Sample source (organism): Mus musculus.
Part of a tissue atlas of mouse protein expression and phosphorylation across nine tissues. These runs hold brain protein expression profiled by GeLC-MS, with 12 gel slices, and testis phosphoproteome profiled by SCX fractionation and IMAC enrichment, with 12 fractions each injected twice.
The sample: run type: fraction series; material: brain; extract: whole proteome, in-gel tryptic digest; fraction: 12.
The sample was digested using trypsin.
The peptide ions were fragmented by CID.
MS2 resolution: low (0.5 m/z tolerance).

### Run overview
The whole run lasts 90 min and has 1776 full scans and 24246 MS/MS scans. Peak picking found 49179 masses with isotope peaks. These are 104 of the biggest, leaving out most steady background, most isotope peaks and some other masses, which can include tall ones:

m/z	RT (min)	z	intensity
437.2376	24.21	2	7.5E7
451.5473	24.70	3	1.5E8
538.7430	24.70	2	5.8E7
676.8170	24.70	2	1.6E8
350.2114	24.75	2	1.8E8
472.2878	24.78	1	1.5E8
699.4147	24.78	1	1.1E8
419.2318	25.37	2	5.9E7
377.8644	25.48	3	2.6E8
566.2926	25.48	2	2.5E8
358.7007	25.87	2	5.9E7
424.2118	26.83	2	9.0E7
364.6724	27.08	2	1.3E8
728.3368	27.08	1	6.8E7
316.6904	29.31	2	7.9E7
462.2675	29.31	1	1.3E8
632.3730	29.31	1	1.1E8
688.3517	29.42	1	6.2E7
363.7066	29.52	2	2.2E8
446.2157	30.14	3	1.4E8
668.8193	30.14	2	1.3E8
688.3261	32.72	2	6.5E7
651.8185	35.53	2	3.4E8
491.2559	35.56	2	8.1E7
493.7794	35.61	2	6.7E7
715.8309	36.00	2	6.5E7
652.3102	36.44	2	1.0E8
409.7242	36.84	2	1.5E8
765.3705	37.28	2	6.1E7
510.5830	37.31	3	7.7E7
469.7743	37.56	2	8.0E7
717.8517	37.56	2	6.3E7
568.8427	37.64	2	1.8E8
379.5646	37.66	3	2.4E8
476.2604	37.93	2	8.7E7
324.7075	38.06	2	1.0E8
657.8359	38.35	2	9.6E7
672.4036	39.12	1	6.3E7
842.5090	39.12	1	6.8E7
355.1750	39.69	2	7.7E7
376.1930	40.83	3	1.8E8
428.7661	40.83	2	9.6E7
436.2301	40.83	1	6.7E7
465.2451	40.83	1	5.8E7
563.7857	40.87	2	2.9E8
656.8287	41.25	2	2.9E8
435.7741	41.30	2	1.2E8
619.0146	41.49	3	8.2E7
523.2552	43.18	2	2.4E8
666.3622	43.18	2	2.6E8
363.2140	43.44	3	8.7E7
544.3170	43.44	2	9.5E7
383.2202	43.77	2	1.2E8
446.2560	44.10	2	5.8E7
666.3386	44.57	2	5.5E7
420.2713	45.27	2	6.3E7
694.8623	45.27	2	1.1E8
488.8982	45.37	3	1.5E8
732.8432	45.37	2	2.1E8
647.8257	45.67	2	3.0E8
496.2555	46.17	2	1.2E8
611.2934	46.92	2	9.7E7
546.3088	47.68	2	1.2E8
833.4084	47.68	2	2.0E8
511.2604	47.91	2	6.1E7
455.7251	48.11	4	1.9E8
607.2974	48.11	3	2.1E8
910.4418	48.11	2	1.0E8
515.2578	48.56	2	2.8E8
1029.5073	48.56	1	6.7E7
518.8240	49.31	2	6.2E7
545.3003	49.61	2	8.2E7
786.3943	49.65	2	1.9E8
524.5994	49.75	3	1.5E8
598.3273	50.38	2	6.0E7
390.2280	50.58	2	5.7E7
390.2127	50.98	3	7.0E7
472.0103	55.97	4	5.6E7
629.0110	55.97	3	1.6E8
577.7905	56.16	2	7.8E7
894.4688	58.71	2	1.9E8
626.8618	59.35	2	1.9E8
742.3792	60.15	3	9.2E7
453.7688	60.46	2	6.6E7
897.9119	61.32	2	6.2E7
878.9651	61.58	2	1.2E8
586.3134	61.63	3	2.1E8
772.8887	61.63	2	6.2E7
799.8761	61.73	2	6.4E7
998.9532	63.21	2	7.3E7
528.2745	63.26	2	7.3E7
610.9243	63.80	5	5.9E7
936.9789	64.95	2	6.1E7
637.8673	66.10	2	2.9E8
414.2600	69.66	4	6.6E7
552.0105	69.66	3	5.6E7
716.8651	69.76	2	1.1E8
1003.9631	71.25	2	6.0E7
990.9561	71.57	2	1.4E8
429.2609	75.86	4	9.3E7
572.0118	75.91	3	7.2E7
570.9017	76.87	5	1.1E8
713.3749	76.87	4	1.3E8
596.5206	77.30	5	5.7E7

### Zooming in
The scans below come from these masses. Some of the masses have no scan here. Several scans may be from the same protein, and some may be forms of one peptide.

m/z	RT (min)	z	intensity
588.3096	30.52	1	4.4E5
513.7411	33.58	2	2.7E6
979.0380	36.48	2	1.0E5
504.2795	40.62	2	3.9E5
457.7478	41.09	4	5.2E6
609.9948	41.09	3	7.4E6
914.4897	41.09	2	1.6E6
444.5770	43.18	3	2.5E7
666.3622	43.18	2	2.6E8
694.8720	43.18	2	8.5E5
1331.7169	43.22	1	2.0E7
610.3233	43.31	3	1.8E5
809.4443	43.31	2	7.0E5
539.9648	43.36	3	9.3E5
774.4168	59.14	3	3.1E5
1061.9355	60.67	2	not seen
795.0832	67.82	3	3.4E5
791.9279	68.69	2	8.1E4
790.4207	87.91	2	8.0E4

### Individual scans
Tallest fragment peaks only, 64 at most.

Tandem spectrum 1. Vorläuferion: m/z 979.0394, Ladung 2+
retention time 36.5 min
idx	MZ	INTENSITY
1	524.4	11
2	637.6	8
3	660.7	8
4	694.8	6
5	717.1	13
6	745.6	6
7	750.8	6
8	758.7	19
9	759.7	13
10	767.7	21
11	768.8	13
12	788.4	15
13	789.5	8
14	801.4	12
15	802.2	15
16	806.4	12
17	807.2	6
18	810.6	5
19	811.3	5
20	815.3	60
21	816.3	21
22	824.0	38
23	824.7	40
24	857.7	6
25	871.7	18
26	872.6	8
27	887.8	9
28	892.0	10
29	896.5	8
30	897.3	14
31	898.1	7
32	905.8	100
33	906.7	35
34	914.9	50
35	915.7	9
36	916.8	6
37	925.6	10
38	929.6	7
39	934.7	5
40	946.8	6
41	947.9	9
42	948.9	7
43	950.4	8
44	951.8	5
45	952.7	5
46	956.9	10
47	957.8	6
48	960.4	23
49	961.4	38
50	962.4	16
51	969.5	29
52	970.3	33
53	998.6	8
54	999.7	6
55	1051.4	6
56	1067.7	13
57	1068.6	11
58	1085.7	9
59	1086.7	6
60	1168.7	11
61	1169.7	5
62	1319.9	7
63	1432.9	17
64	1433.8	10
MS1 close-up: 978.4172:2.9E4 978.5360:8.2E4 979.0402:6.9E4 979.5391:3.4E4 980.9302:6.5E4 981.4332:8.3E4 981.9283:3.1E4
Assignments:
mz,ion
524.4,y4
637.6,y5
660.7,b12(2+)
717.1,b13(2+)
767.7,b14(2+)
788.4,b7
789.5,b7 isotope
824.0,b15(2+)
871.7,y7
872.6,y7 isotope
905.8,b16(2+) or y16-H2O(2+)
914.9,y16(2+)
969.5,p-H2O(2+)
998.6,b9
1067.7,b10-H2O
1085.7,b10
1086.7,b10 isotope
1168.7,y10
1169.7,y10 isotope
1319.9,b12
1432.9,b13
1433.8,b13 isotope
Peptide candidates:
#1 KNTSSNRPLSPHLTIYK selected as M+1, confident
From: Succinate dehydrogenase cytochrome b560 subunit, mitochondrial (Sdhc, Q9CZB0)

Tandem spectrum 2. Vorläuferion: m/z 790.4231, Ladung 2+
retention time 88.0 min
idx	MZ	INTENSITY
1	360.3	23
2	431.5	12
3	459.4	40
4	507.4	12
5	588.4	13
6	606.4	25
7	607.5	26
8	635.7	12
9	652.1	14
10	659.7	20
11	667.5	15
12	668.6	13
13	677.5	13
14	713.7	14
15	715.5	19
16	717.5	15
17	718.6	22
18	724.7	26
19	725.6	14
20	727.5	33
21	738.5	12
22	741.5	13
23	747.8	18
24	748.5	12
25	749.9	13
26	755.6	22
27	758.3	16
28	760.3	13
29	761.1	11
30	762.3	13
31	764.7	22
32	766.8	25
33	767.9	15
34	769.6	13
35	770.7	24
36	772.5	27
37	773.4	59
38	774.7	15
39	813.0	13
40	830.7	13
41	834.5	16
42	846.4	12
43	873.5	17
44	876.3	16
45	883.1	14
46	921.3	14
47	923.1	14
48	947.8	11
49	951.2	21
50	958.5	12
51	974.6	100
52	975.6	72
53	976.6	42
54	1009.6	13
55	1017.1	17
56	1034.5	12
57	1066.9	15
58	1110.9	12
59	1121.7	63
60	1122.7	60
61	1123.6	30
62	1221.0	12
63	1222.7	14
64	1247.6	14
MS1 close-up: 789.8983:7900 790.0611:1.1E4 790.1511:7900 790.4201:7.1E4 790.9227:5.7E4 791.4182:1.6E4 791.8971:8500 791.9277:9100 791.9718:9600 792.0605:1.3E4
Assignments:
mz,ion
360.3,b3
431.5,a4
459.4,b4
588.4,b5-H2O
606.4,b5
667.5,y11(2+)
974.6,y8
975.6,y8 isotope
1121.7,y9
Peptide candidates:
#1 FVLVFPLMYHSLN, confident
From: Succinate dehydrogenase cytochrome b560 subunit, mitochondrial (Sdhc, Q9CZB0)

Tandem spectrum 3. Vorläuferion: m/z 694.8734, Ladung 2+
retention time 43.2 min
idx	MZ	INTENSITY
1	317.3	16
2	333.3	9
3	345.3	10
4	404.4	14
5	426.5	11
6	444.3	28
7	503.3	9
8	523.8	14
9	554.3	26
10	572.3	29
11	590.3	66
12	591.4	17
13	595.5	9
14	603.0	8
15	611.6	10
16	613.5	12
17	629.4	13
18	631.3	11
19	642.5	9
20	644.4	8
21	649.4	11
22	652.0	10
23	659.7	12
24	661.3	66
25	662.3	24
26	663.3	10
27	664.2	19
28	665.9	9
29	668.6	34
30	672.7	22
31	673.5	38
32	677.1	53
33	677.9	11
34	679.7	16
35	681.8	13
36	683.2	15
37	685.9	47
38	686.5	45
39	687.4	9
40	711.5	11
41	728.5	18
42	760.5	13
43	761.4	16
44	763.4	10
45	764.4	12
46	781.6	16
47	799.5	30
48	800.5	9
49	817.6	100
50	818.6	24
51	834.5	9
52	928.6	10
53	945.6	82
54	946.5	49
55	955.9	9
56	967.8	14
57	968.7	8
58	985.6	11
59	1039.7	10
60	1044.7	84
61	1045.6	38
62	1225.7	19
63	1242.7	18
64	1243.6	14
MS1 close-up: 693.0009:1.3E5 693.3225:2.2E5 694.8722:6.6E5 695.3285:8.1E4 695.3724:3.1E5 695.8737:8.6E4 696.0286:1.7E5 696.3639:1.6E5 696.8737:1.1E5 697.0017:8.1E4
Assignments:
mz,ion
317.3,a4
333.3,y2
345.3,b4
404.4,y3
444.3,b5
503.3,y4
554.3,b6-H2O
590.3,y5
591.4,y5 isotope
629.4,b7
644.4,y6-NH3 or y13(2+)
661.3,y6
662.3,y6 isotope
685.9,p-H2O(2+)
711.5,b8-NH3
728.5,b8
760.5,y7
781.6,b9-H2O
799.5,b9
817.6,y8
818.6,y8 isotope
945.6,y9
946.5,y9 isotope
985.6,b11
1044.7,y10
1045.6,y10 isotope
1225.7,b13-NH3
1242.7,b13
1243.6,b13 isotope
Peptide candidates:
#1 TSGVVQGVASVAE(+57.02)K, probable
From: Beta-synuclein (Sncb, Q91ZZ3)

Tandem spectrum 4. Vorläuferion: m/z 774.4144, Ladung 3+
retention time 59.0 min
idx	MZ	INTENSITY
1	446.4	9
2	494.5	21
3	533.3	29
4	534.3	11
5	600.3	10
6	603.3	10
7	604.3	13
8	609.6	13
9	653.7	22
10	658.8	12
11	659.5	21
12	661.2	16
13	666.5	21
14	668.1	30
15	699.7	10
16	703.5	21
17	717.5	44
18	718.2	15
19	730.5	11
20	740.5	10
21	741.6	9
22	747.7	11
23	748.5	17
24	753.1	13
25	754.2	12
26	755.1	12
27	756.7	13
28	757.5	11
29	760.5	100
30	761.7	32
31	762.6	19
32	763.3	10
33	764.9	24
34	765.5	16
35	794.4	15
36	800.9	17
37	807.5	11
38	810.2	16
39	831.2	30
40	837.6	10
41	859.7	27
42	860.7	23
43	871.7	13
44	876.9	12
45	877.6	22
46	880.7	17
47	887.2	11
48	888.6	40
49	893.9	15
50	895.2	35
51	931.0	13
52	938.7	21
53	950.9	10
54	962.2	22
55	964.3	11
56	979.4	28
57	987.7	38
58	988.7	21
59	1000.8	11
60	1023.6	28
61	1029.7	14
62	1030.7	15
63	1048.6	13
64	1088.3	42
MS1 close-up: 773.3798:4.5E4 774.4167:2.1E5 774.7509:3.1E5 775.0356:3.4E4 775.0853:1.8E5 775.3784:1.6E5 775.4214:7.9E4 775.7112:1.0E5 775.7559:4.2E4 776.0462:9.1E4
Assignments:
mz,ion
446.4,y4
533.3,y5
534.3,y5 isotope
604.3,y6
666.5,y14(2+)
668.1,b13(2+)
703.5,y7
717.5,b14(2+)
760.5,y8
810.2,b16(2+)
831.2,y17(2+)
859.7,b17(2+)
880.7,y18(2+)
888.6,y9
895.2,b18(2+)
938.7,b19(2+)
962.2,y19(2+)
987.7,y10
988.7,y10 isotope
1023.6,b21(2+)
1088.3,b22(2+)
Peptide candidates:
#1 EGVLYVGSK(+57.02)TSGVVQGVASVAEK, possible
#2 E(+57.02)GVLYVGSKTSGVVQGVASVAEK, unlikely
From: Beta-synuclein (Sncb, Q91ZZ3), if the peptide is right

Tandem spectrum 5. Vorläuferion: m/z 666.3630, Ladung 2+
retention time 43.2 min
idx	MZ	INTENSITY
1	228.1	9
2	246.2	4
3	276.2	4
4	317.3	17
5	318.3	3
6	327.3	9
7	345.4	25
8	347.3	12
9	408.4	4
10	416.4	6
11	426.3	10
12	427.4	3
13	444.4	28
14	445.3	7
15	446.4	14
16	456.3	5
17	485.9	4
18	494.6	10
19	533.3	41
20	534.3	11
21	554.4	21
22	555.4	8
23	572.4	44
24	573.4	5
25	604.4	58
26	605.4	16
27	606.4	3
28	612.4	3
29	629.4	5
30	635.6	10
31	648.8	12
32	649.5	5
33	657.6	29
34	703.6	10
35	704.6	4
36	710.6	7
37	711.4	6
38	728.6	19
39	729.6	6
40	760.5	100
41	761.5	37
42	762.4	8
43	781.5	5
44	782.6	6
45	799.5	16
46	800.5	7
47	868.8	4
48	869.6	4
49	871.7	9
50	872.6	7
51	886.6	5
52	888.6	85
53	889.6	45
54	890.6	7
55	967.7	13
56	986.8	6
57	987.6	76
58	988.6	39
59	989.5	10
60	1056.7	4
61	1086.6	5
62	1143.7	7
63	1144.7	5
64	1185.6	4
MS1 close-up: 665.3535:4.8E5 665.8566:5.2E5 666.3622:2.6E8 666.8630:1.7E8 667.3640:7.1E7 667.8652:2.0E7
Relative to scan 3, the neutral mass is about 57.02 Da lighter. Shared peaks include that scan's b4, b5, b7, b8 and b9. Shifted by that mass: that scan's b13 to 1185.6, y2 to 276.2, y3 to 347.3, y4 to 446.4, y5 to 533.3.
Assignments:
mz,ion
228.1,b3-H2O
246.2,b3
276.2,y2
317.3,a4
327.3,b4-H2O
345.4,b4
347.3,y3
416.4,a5
426.3,b5-H2O
427.4,b5-H2O isotope
444.4,b5
445.3,b5 isotope
446.4,y4
494.6,y10(2+)
533.3,y5
534.3,y5 isotope
554.4,b6-H2O
572.4,b6
573.4,b6 isotope
604.4,y6
605.4,y6 isotope
612.4,b7-NH3
629.4,b7
657.6,p-H2O(2+)
703.6,y7
704.6,y7 isotope
710.6,b8-H2O
728.6,b8
729.6,b8 isotope
760.5,y8
761.5,y8 isotope
781.5,b9-H2O
782.6,b9-NH3
799.5,b9
800.5,b9 isotope
886.6,b10
888.6,y9
889.6,y9 isotope
967.7,b11-H2O
987.6,y10
988.6,y10 isotope
1056.7,b12
1086.6,y11
1143.7,y12
1144.7,y12 isotope
1185.6,b13
Peptide candidates:
#1 TSGVVQGVASVAEK, confident
From: Beta-synuclein (Sncb, Q91ZZ3)

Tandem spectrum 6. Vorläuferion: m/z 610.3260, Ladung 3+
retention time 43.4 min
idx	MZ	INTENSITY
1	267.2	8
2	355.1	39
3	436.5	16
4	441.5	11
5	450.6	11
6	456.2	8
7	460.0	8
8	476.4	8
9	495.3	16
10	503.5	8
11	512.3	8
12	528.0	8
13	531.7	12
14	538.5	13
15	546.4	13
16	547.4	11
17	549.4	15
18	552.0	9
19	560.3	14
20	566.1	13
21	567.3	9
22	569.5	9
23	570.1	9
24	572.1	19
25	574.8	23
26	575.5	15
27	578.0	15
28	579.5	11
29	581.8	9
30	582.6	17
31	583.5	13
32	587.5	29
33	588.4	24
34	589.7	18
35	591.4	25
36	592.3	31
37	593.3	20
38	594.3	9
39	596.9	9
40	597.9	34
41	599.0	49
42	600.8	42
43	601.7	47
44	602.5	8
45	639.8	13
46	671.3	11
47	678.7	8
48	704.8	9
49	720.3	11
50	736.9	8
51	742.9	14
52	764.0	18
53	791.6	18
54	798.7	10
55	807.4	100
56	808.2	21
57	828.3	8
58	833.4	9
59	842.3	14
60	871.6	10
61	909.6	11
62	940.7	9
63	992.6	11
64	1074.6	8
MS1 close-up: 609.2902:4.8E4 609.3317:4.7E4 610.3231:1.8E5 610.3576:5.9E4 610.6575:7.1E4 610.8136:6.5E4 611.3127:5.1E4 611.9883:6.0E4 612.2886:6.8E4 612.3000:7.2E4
Assignments:
mz,ion
596.9,b11(2+)
764.0,y13(2+)
807.4,y14(2+)
842.3,b15(2+)
871.6,y7 or b8
Peptide candidates:
#1 NTSSN(+0.98)RPLSPHLTIYK, unlikely
From: Succinate dehydrogenase cytochrome b560 subunit, mitochondrial (Sdhc, Q9CZB0), if the peptide is right

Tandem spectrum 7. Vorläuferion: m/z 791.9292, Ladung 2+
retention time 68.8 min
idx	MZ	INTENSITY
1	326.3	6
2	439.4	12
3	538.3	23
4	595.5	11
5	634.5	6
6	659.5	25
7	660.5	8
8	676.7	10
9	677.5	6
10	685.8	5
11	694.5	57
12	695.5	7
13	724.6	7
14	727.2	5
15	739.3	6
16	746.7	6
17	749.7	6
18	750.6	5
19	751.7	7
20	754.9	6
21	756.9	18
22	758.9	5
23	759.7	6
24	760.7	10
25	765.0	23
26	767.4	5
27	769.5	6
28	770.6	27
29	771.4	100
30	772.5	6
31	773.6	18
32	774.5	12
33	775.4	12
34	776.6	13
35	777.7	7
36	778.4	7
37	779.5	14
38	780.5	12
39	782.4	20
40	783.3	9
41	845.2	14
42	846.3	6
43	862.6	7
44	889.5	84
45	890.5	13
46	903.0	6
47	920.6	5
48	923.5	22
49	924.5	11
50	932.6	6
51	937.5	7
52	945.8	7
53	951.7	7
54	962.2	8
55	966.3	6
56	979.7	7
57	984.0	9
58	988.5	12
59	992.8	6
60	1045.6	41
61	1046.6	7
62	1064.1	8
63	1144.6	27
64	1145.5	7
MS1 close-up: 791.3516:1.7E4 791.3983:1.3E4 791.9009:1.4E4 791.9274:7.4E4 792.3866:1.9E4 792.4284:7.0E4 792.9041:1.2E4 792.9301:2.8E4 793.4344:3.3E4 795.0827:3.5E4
Assignments:
mz,ion
326.3,b3
439.4,b4
538.3,b5
595.5,b6
634.5,y5
694.5,b7
695.5,b7 isotope
773.6,b8-H2O
775.4,y7-NH3
862.6,b9
889.5,y8
890.5,y8 isotope
988.5,y9
1045.6,y10
1046.6,y10 isotope
1144.6,y11
1145.5,y11 isotope
Peptide candidates:
#1 DPLLVGVPASENPFK, confident
From: Guanine nucleotide-binding protein G(I)/G(S)/G(O) subunit gamma-7 (Gng7, Q61016)

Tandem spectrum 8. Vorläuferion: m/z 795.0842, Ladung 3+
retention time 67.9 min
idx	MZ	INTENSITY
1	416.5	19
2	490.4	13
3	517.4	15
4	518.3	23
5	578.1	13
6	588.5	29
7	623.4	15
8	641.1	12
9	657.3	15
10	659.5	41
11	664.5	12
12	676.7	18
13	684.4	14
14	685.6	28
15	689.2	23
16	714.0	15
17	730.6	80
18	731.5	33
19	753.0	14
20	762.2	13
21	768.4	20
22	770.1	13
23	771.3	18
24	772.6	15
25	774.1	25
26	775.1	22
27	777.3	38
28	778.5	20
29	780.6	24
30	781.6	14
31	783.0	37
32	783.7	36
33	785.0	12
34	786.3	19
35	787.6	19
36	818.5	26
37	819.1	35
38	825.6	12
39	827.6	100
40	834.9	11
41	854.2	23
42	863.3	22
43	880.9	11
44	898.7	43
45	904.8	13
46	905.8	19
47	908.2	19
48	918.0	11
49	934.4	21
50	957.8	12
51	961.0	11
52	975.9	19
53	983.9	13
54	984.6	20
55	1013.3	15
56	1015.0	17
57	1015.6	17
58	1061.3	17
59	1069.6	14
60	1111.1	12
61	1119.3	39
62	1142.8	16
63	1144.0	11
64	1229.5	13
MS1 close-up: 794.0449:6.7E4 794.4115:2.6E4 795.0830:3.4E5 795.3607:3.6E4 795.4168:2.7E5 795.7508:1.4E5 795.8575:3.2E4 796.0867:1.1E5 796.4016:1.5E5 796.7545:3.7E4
Assignments:
mz,ion
416.5,y4
517.4,y5
578.1,b11(2+)
588.5,y6
659.5,y7
685.6,b14(2+)
689.2,y15(2+)
714.0,b15(2+)
730.6,y8
731.5,y8 isotope
771.3,b16(2+)
774.1,y17(2+)
780.6,b7
781.6,b7 isotope
825.6,y9-H2O
827.6,b17(2+)
863.3,b18(2+)
898.7,b19(2+)
934.4,b20(2+)
957.8,y10
984.6,y21(2+) or b21(2+)
1013.3,b22(2+)
1069.6,b23(2+)
1119.3,b24(2+)
1142.8,y13
1144.0,y13 isotope
Peptide candidates:
#1 EQASH(+57.02)LGGAVFSGAGNIAAATGLVK, possible
#2 E(+57.02)QASHLGGAVFSGAGNIAAATGLVK, unlikely
#3 (+57.02)-EQASHLGGAVFSGAGNIAAATGLVK, unlikely
From: Beta-synuclein (Sncb, Q91ZZ3), if the peptide is right

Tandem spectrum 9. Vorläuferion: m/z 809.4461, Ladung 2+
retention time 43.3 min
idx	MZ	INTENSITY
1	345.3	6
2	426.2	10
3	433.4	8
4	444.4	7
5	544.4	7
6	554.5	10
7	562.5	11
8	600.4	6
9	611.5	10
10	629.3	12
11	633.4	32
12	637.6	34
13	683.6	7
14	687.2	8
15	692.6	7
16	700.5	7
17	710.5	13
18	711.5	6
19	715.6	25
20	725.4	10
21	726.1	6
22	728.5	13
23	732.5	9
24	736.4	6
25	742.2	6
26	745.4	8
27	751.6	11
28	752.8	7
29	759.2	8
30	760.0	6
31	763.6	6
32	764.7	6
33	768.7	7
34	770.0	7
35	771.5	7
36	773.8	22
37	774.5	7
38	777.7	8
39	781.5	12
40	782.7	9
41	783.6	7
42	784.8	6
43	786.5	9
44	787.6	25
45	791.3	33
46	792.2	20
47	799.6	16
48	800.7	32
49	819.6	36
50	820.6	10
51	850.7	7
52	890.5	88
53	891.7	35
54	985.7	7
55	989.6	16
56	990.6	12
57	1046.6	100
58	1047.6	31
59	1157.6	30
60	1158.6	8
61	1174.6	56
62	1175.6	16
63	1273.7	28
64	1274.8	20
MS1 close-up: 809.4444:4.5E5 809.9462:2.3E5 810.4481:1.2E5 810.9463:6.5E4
Assignments:
mz,ion
345.3,b4
426.2,b5-H2O
433.4,y3
444.4,b5
562.5,y4
611.5,b7-H2O
629.3,b7
633.4,y5
637.6,y12(2+)
687.2,y13(2+)
700.5,a8
710.5,b8-H2O
715.6,y14(2+)
728.5,b8
732.5,y6
736.4,b15(2+)
759.2,y15(2+)
771.5,a9
781.5,b9-H2O
800.7,p-H2O(2+)
819.6,y7
820.6,y7 isotope
890.5,y8
891.7,y8 isotope
985.7,b11
989.6,y9
990.6,y9 isotope
1046.6,y10
1047.6,y10 isotope
1157.6,y11-NH3 or a13
1174.6,y11
1175.6,y11 isotope
1273.7,y12
1274.8,y12 isotope
Peptide candidates:
#1 TSGVVQGVASVAEK(+57.02)TK, possible
#2 TSGVVQGVASVAE(+57.02)KTK, unlikely
From: Beta-synuclein (Sncb, Q91ZZ3), if the peptide is right

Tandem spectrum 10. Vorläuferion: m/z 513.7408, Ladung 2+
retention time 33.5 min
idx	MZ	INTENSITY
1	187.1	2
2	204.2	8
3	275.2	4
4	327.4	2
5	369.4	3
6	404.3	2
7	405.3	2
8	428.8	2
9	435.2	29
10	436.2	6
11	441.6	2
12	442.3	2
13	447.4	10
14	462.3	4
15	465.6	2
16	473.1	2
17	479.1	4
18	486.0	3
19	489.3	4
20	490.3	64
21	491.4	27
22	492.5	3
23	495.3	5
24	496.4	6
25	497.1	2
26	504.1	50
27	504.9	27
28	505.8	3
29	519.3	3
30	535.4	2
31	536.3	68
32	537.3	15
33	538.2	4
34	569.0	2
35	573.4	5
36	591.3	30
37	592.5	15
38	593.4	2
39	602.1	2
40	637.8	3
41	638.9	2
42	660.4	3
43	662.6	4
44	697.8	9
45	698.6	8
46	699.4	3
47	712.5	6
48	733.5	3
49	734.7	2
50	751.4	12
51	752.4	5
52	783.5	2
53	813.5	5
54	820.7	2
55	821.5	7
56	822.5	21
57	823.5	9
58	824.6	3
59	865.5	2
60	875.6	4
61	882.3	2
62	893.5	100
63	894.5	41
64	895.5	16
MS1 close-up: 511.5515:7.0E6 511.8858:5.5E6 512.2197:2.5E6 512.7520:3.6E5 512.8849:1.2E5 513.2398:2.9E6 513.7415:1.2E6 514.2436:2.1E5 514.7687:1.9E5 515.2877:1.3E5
Assignments:
mz,ion
436.2,y3
462.3,a4
490.3,b4
491.4,b4 isotope
519.3,y4-H2O
537.3,y4
538.2,y4 isotope
573.4,b5-H2O
591.3,b5
592.5,b5 isotope
751.4,y6
752.4,y6 isotope
822.5,y7
823.5,y7 isotope
Peptide candidates:
#1 (+57.02)-M(+15.99)ATITC(+57.02)TR, possible
From: Calcium/calmodulin-dependent protein kinase type II subunit alpha (Camk2a, P11798), if the peptide is right

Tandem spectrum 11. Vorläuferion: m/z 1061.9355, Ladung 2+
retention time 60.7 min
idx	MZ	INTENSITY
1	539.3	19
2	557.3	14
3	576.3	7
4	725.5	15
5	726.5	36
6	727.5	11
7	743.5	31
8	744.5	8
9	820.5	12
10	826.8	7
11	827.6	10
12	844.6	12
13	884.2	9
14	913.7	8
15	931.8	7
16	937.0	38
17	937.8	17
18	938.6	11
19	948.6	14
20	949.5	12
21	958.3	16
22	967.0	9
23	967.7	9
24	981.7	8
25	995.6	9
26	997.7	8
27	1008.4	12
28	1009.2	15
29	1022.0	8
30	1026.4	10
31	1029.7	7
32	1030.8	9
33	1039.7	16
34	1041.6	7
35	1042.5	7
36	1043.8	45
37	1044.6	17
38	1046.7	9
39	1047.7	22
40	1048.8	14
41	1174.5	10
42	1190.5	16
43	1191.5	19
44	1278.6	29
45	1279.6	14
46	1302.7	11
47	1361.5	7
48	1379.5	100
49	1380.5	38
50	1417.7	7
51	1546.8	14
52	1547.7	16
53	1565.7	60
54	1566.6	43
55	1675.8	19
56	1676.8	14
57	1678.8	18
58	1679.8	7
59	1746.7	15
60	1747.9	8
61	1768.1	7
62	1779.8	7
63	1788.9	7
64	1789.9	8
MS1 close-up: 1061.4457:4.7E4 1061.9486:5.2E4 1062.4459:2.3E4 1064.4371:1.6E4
Assignments:
mz,ion
539.3,b5-H2O
557.3,b5
576.3,y6
725.5,b6-H2O
726.5,b6-NH3
727.5,b6-NH3 isotope
743.5,b6
744.5,b6 isotope
820.5,y8
827.6,b7-NH3
844.6,b7
913.7,b8-H2O
1029.7,b9-NH3
1046.7,b9
1174.5,b10 or y11-NH3
1191.5,y11
1278.6,y12
1279.6,y12 isotope
1302.7,b11
1361.5,y13-H2O
1379.5,y13
1380.5,y13 isotope
1417.7,b12
1546.8,b13
1547.7,y14-H2O
1565.7,y14
1566.6,y14 isotope
1675.8,b14
1676.8,b14 isotope
1678.8,y15
1679.8,y15 isotope
1746.7,b15
1747.9,b15 isotope
1779.8,y16
Peptide candidates:
#1 DNLTLWTSDQQDEEAGEGN selected as M+1, probable
From: 14-3-3 protein eta (Ywhah, P68510)

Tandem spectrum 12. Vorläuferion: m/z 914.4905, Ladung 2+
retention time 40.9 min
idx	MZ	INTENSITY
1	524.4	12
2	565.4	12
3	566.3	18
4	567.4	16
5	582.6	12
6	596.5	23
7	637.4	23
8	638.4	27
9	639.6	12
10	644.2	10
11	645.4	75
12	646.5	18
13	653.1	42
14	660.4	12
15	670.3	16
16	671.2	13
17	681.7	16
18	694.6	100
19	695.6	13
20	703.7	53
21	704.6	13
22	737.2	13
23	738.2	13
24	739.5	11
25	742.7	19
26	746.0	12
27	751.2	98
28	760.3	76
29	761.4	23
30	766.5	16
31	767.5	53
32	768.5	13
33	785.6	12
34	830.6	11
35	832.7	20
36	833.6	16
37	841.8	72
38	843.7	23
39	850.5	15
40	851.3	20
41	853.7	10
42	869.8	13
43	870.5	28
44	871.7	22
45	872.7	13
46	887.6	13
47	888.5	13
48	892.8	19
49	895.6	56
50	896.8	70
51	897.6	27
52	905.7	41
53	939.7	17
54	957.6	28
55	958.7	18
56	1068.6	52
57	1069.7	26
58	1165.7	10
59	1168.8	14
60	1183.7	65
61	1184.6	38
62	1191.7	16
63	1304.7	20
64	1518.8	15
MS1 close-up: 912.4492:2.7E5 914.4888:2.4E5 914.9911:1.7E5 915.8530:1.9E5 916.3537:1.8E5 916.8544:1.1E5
Assignments:
mz,ion
524.4,y4
596.5,b11(2+)
637.4,y5
653.1,b12(2+)
660.4,b6
703.7,b13(2+)
739.5,b7-H2O
841.8,b15(2+)
870.5,b8
905.7,p-H2O(2+)
957.6,b9
1168.8,y10
1191.7,b11
1304.7,b12
1518.8,b14
Peptide candidates:
#1 NTSSNRPLSPHLTIYK, confident
From: Succinate dehydrogenase cytochrome b560 subunit, mitochondrial (Sdhc, Q9CZB0)

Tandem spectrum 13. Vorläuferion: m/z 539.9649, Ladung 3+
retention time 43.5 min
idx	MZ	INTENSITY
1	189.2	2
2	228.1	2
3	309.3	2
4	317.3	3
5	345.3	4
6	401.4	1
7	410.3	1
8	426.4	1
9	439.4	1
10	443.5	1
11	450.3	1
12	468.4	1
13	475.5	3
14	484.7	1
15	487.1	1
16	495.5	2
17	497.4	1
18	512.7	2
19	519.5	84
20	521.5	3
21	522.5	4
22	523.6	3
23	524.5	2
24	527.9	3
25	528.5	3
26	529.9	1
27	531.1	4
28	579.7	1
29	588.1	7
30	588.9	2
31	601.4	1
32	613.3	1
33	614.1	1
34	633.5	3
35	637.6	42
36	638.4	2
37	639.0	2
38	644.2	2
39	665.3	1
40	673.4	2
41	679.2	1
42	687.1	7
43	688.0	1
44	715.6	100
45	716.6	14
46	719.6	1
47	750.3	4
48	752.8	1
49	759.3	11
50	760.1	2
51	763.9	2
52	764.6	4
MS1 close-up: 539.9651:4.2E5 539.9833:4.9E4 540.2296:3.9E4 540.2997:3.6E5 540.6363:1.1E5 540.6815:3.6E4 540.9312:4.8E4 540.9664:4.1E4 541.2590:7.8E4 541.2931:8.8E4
Assignments:
mz,ion
189.2,b2
228.1,b3-H2O
345.3,b4
588.1,y11(2+)
633.5,y5
637.6,y12(2+)
687.1,y13(2+)
715.6,y14(2+)
759.3,y15(2+)
Peptide candidates:
#1 TSGVVQGVASVAE(+57.02)KTK, possible
#2 TSGVVQGVASVAEK(+57.02)TK, unlikely
From: Beta-synuclein (Sncb, Q91ZZ3), if the peptide is right

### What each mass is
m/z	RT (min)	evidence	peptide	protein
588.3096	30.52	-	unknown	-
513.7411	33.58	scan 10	(+57.02)-M(+15.99)ATITC(+57.02)TR (only a guess)	Camk2a, if the peptide is right
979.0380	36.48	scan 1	KNTSSNRPLSPHLTIYK selected as M+1	Sdhc
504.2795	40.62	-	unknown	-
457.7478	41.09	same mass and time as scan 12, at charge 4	NTSSNRPLSPHLTIYK	Sdhc
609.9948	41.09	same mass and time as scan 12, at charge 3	NTSSNRPLSPHLTIYK	Sdhc
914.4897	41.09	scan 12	NTSSNRPLSPHLTIYK	Sdhc
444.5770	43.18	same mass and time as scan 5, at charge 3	TSGVVQGVASVAEK	Sncb
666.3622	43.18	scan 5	TSGVVQGVASVAEK	Sncb
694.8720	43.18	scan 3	TSGVVQGVASVAE(+57.02)K	Sncb
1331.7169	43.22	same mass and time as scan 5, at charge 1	TSGVVQGVASVAEK	Sncb
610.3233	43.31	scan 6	NTSSN(+0.98)RPLSPHLTIYK (only a guess)	Sdhc, if the peptide is right
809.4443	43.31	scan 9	TSGVVQGVASVAEK(+57.02)TK (only a guess)	Sncb, if the peptide is right
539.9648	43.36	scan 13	TSGVVQGVASVAE(+57.02)KTK (only a guess)	Sncb, if the peptide is right
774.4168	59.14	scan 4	EGVLYVGSK(+57.02)TSGVVQGVASVAEK (only a guess)	Sncb, if the peptide is right
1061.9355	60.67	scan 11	DNLTLWTSDQQDEEAGEGN selected as M+1	Ywhah
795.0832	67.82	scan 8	EQASH(+57.02)LGGAVFSGAGNIAAATGLVK (only a guess)	Sncb, if the peptide is right
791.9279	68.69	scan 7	DPLLVGVPASENPFK	Gng7
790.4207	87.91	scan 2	FVLVFPLMYHSLN	Sdhc

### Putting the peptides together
- Scans 1, 2 and 12: 3 peptides of Succinate dehydrogenase cytochrome b560 subunit, mitochondrial (Sdhc, Q9CZB0). These scans cover residues 44-60 and 118-130 of its 169 residues. Scan 6 may belong here too.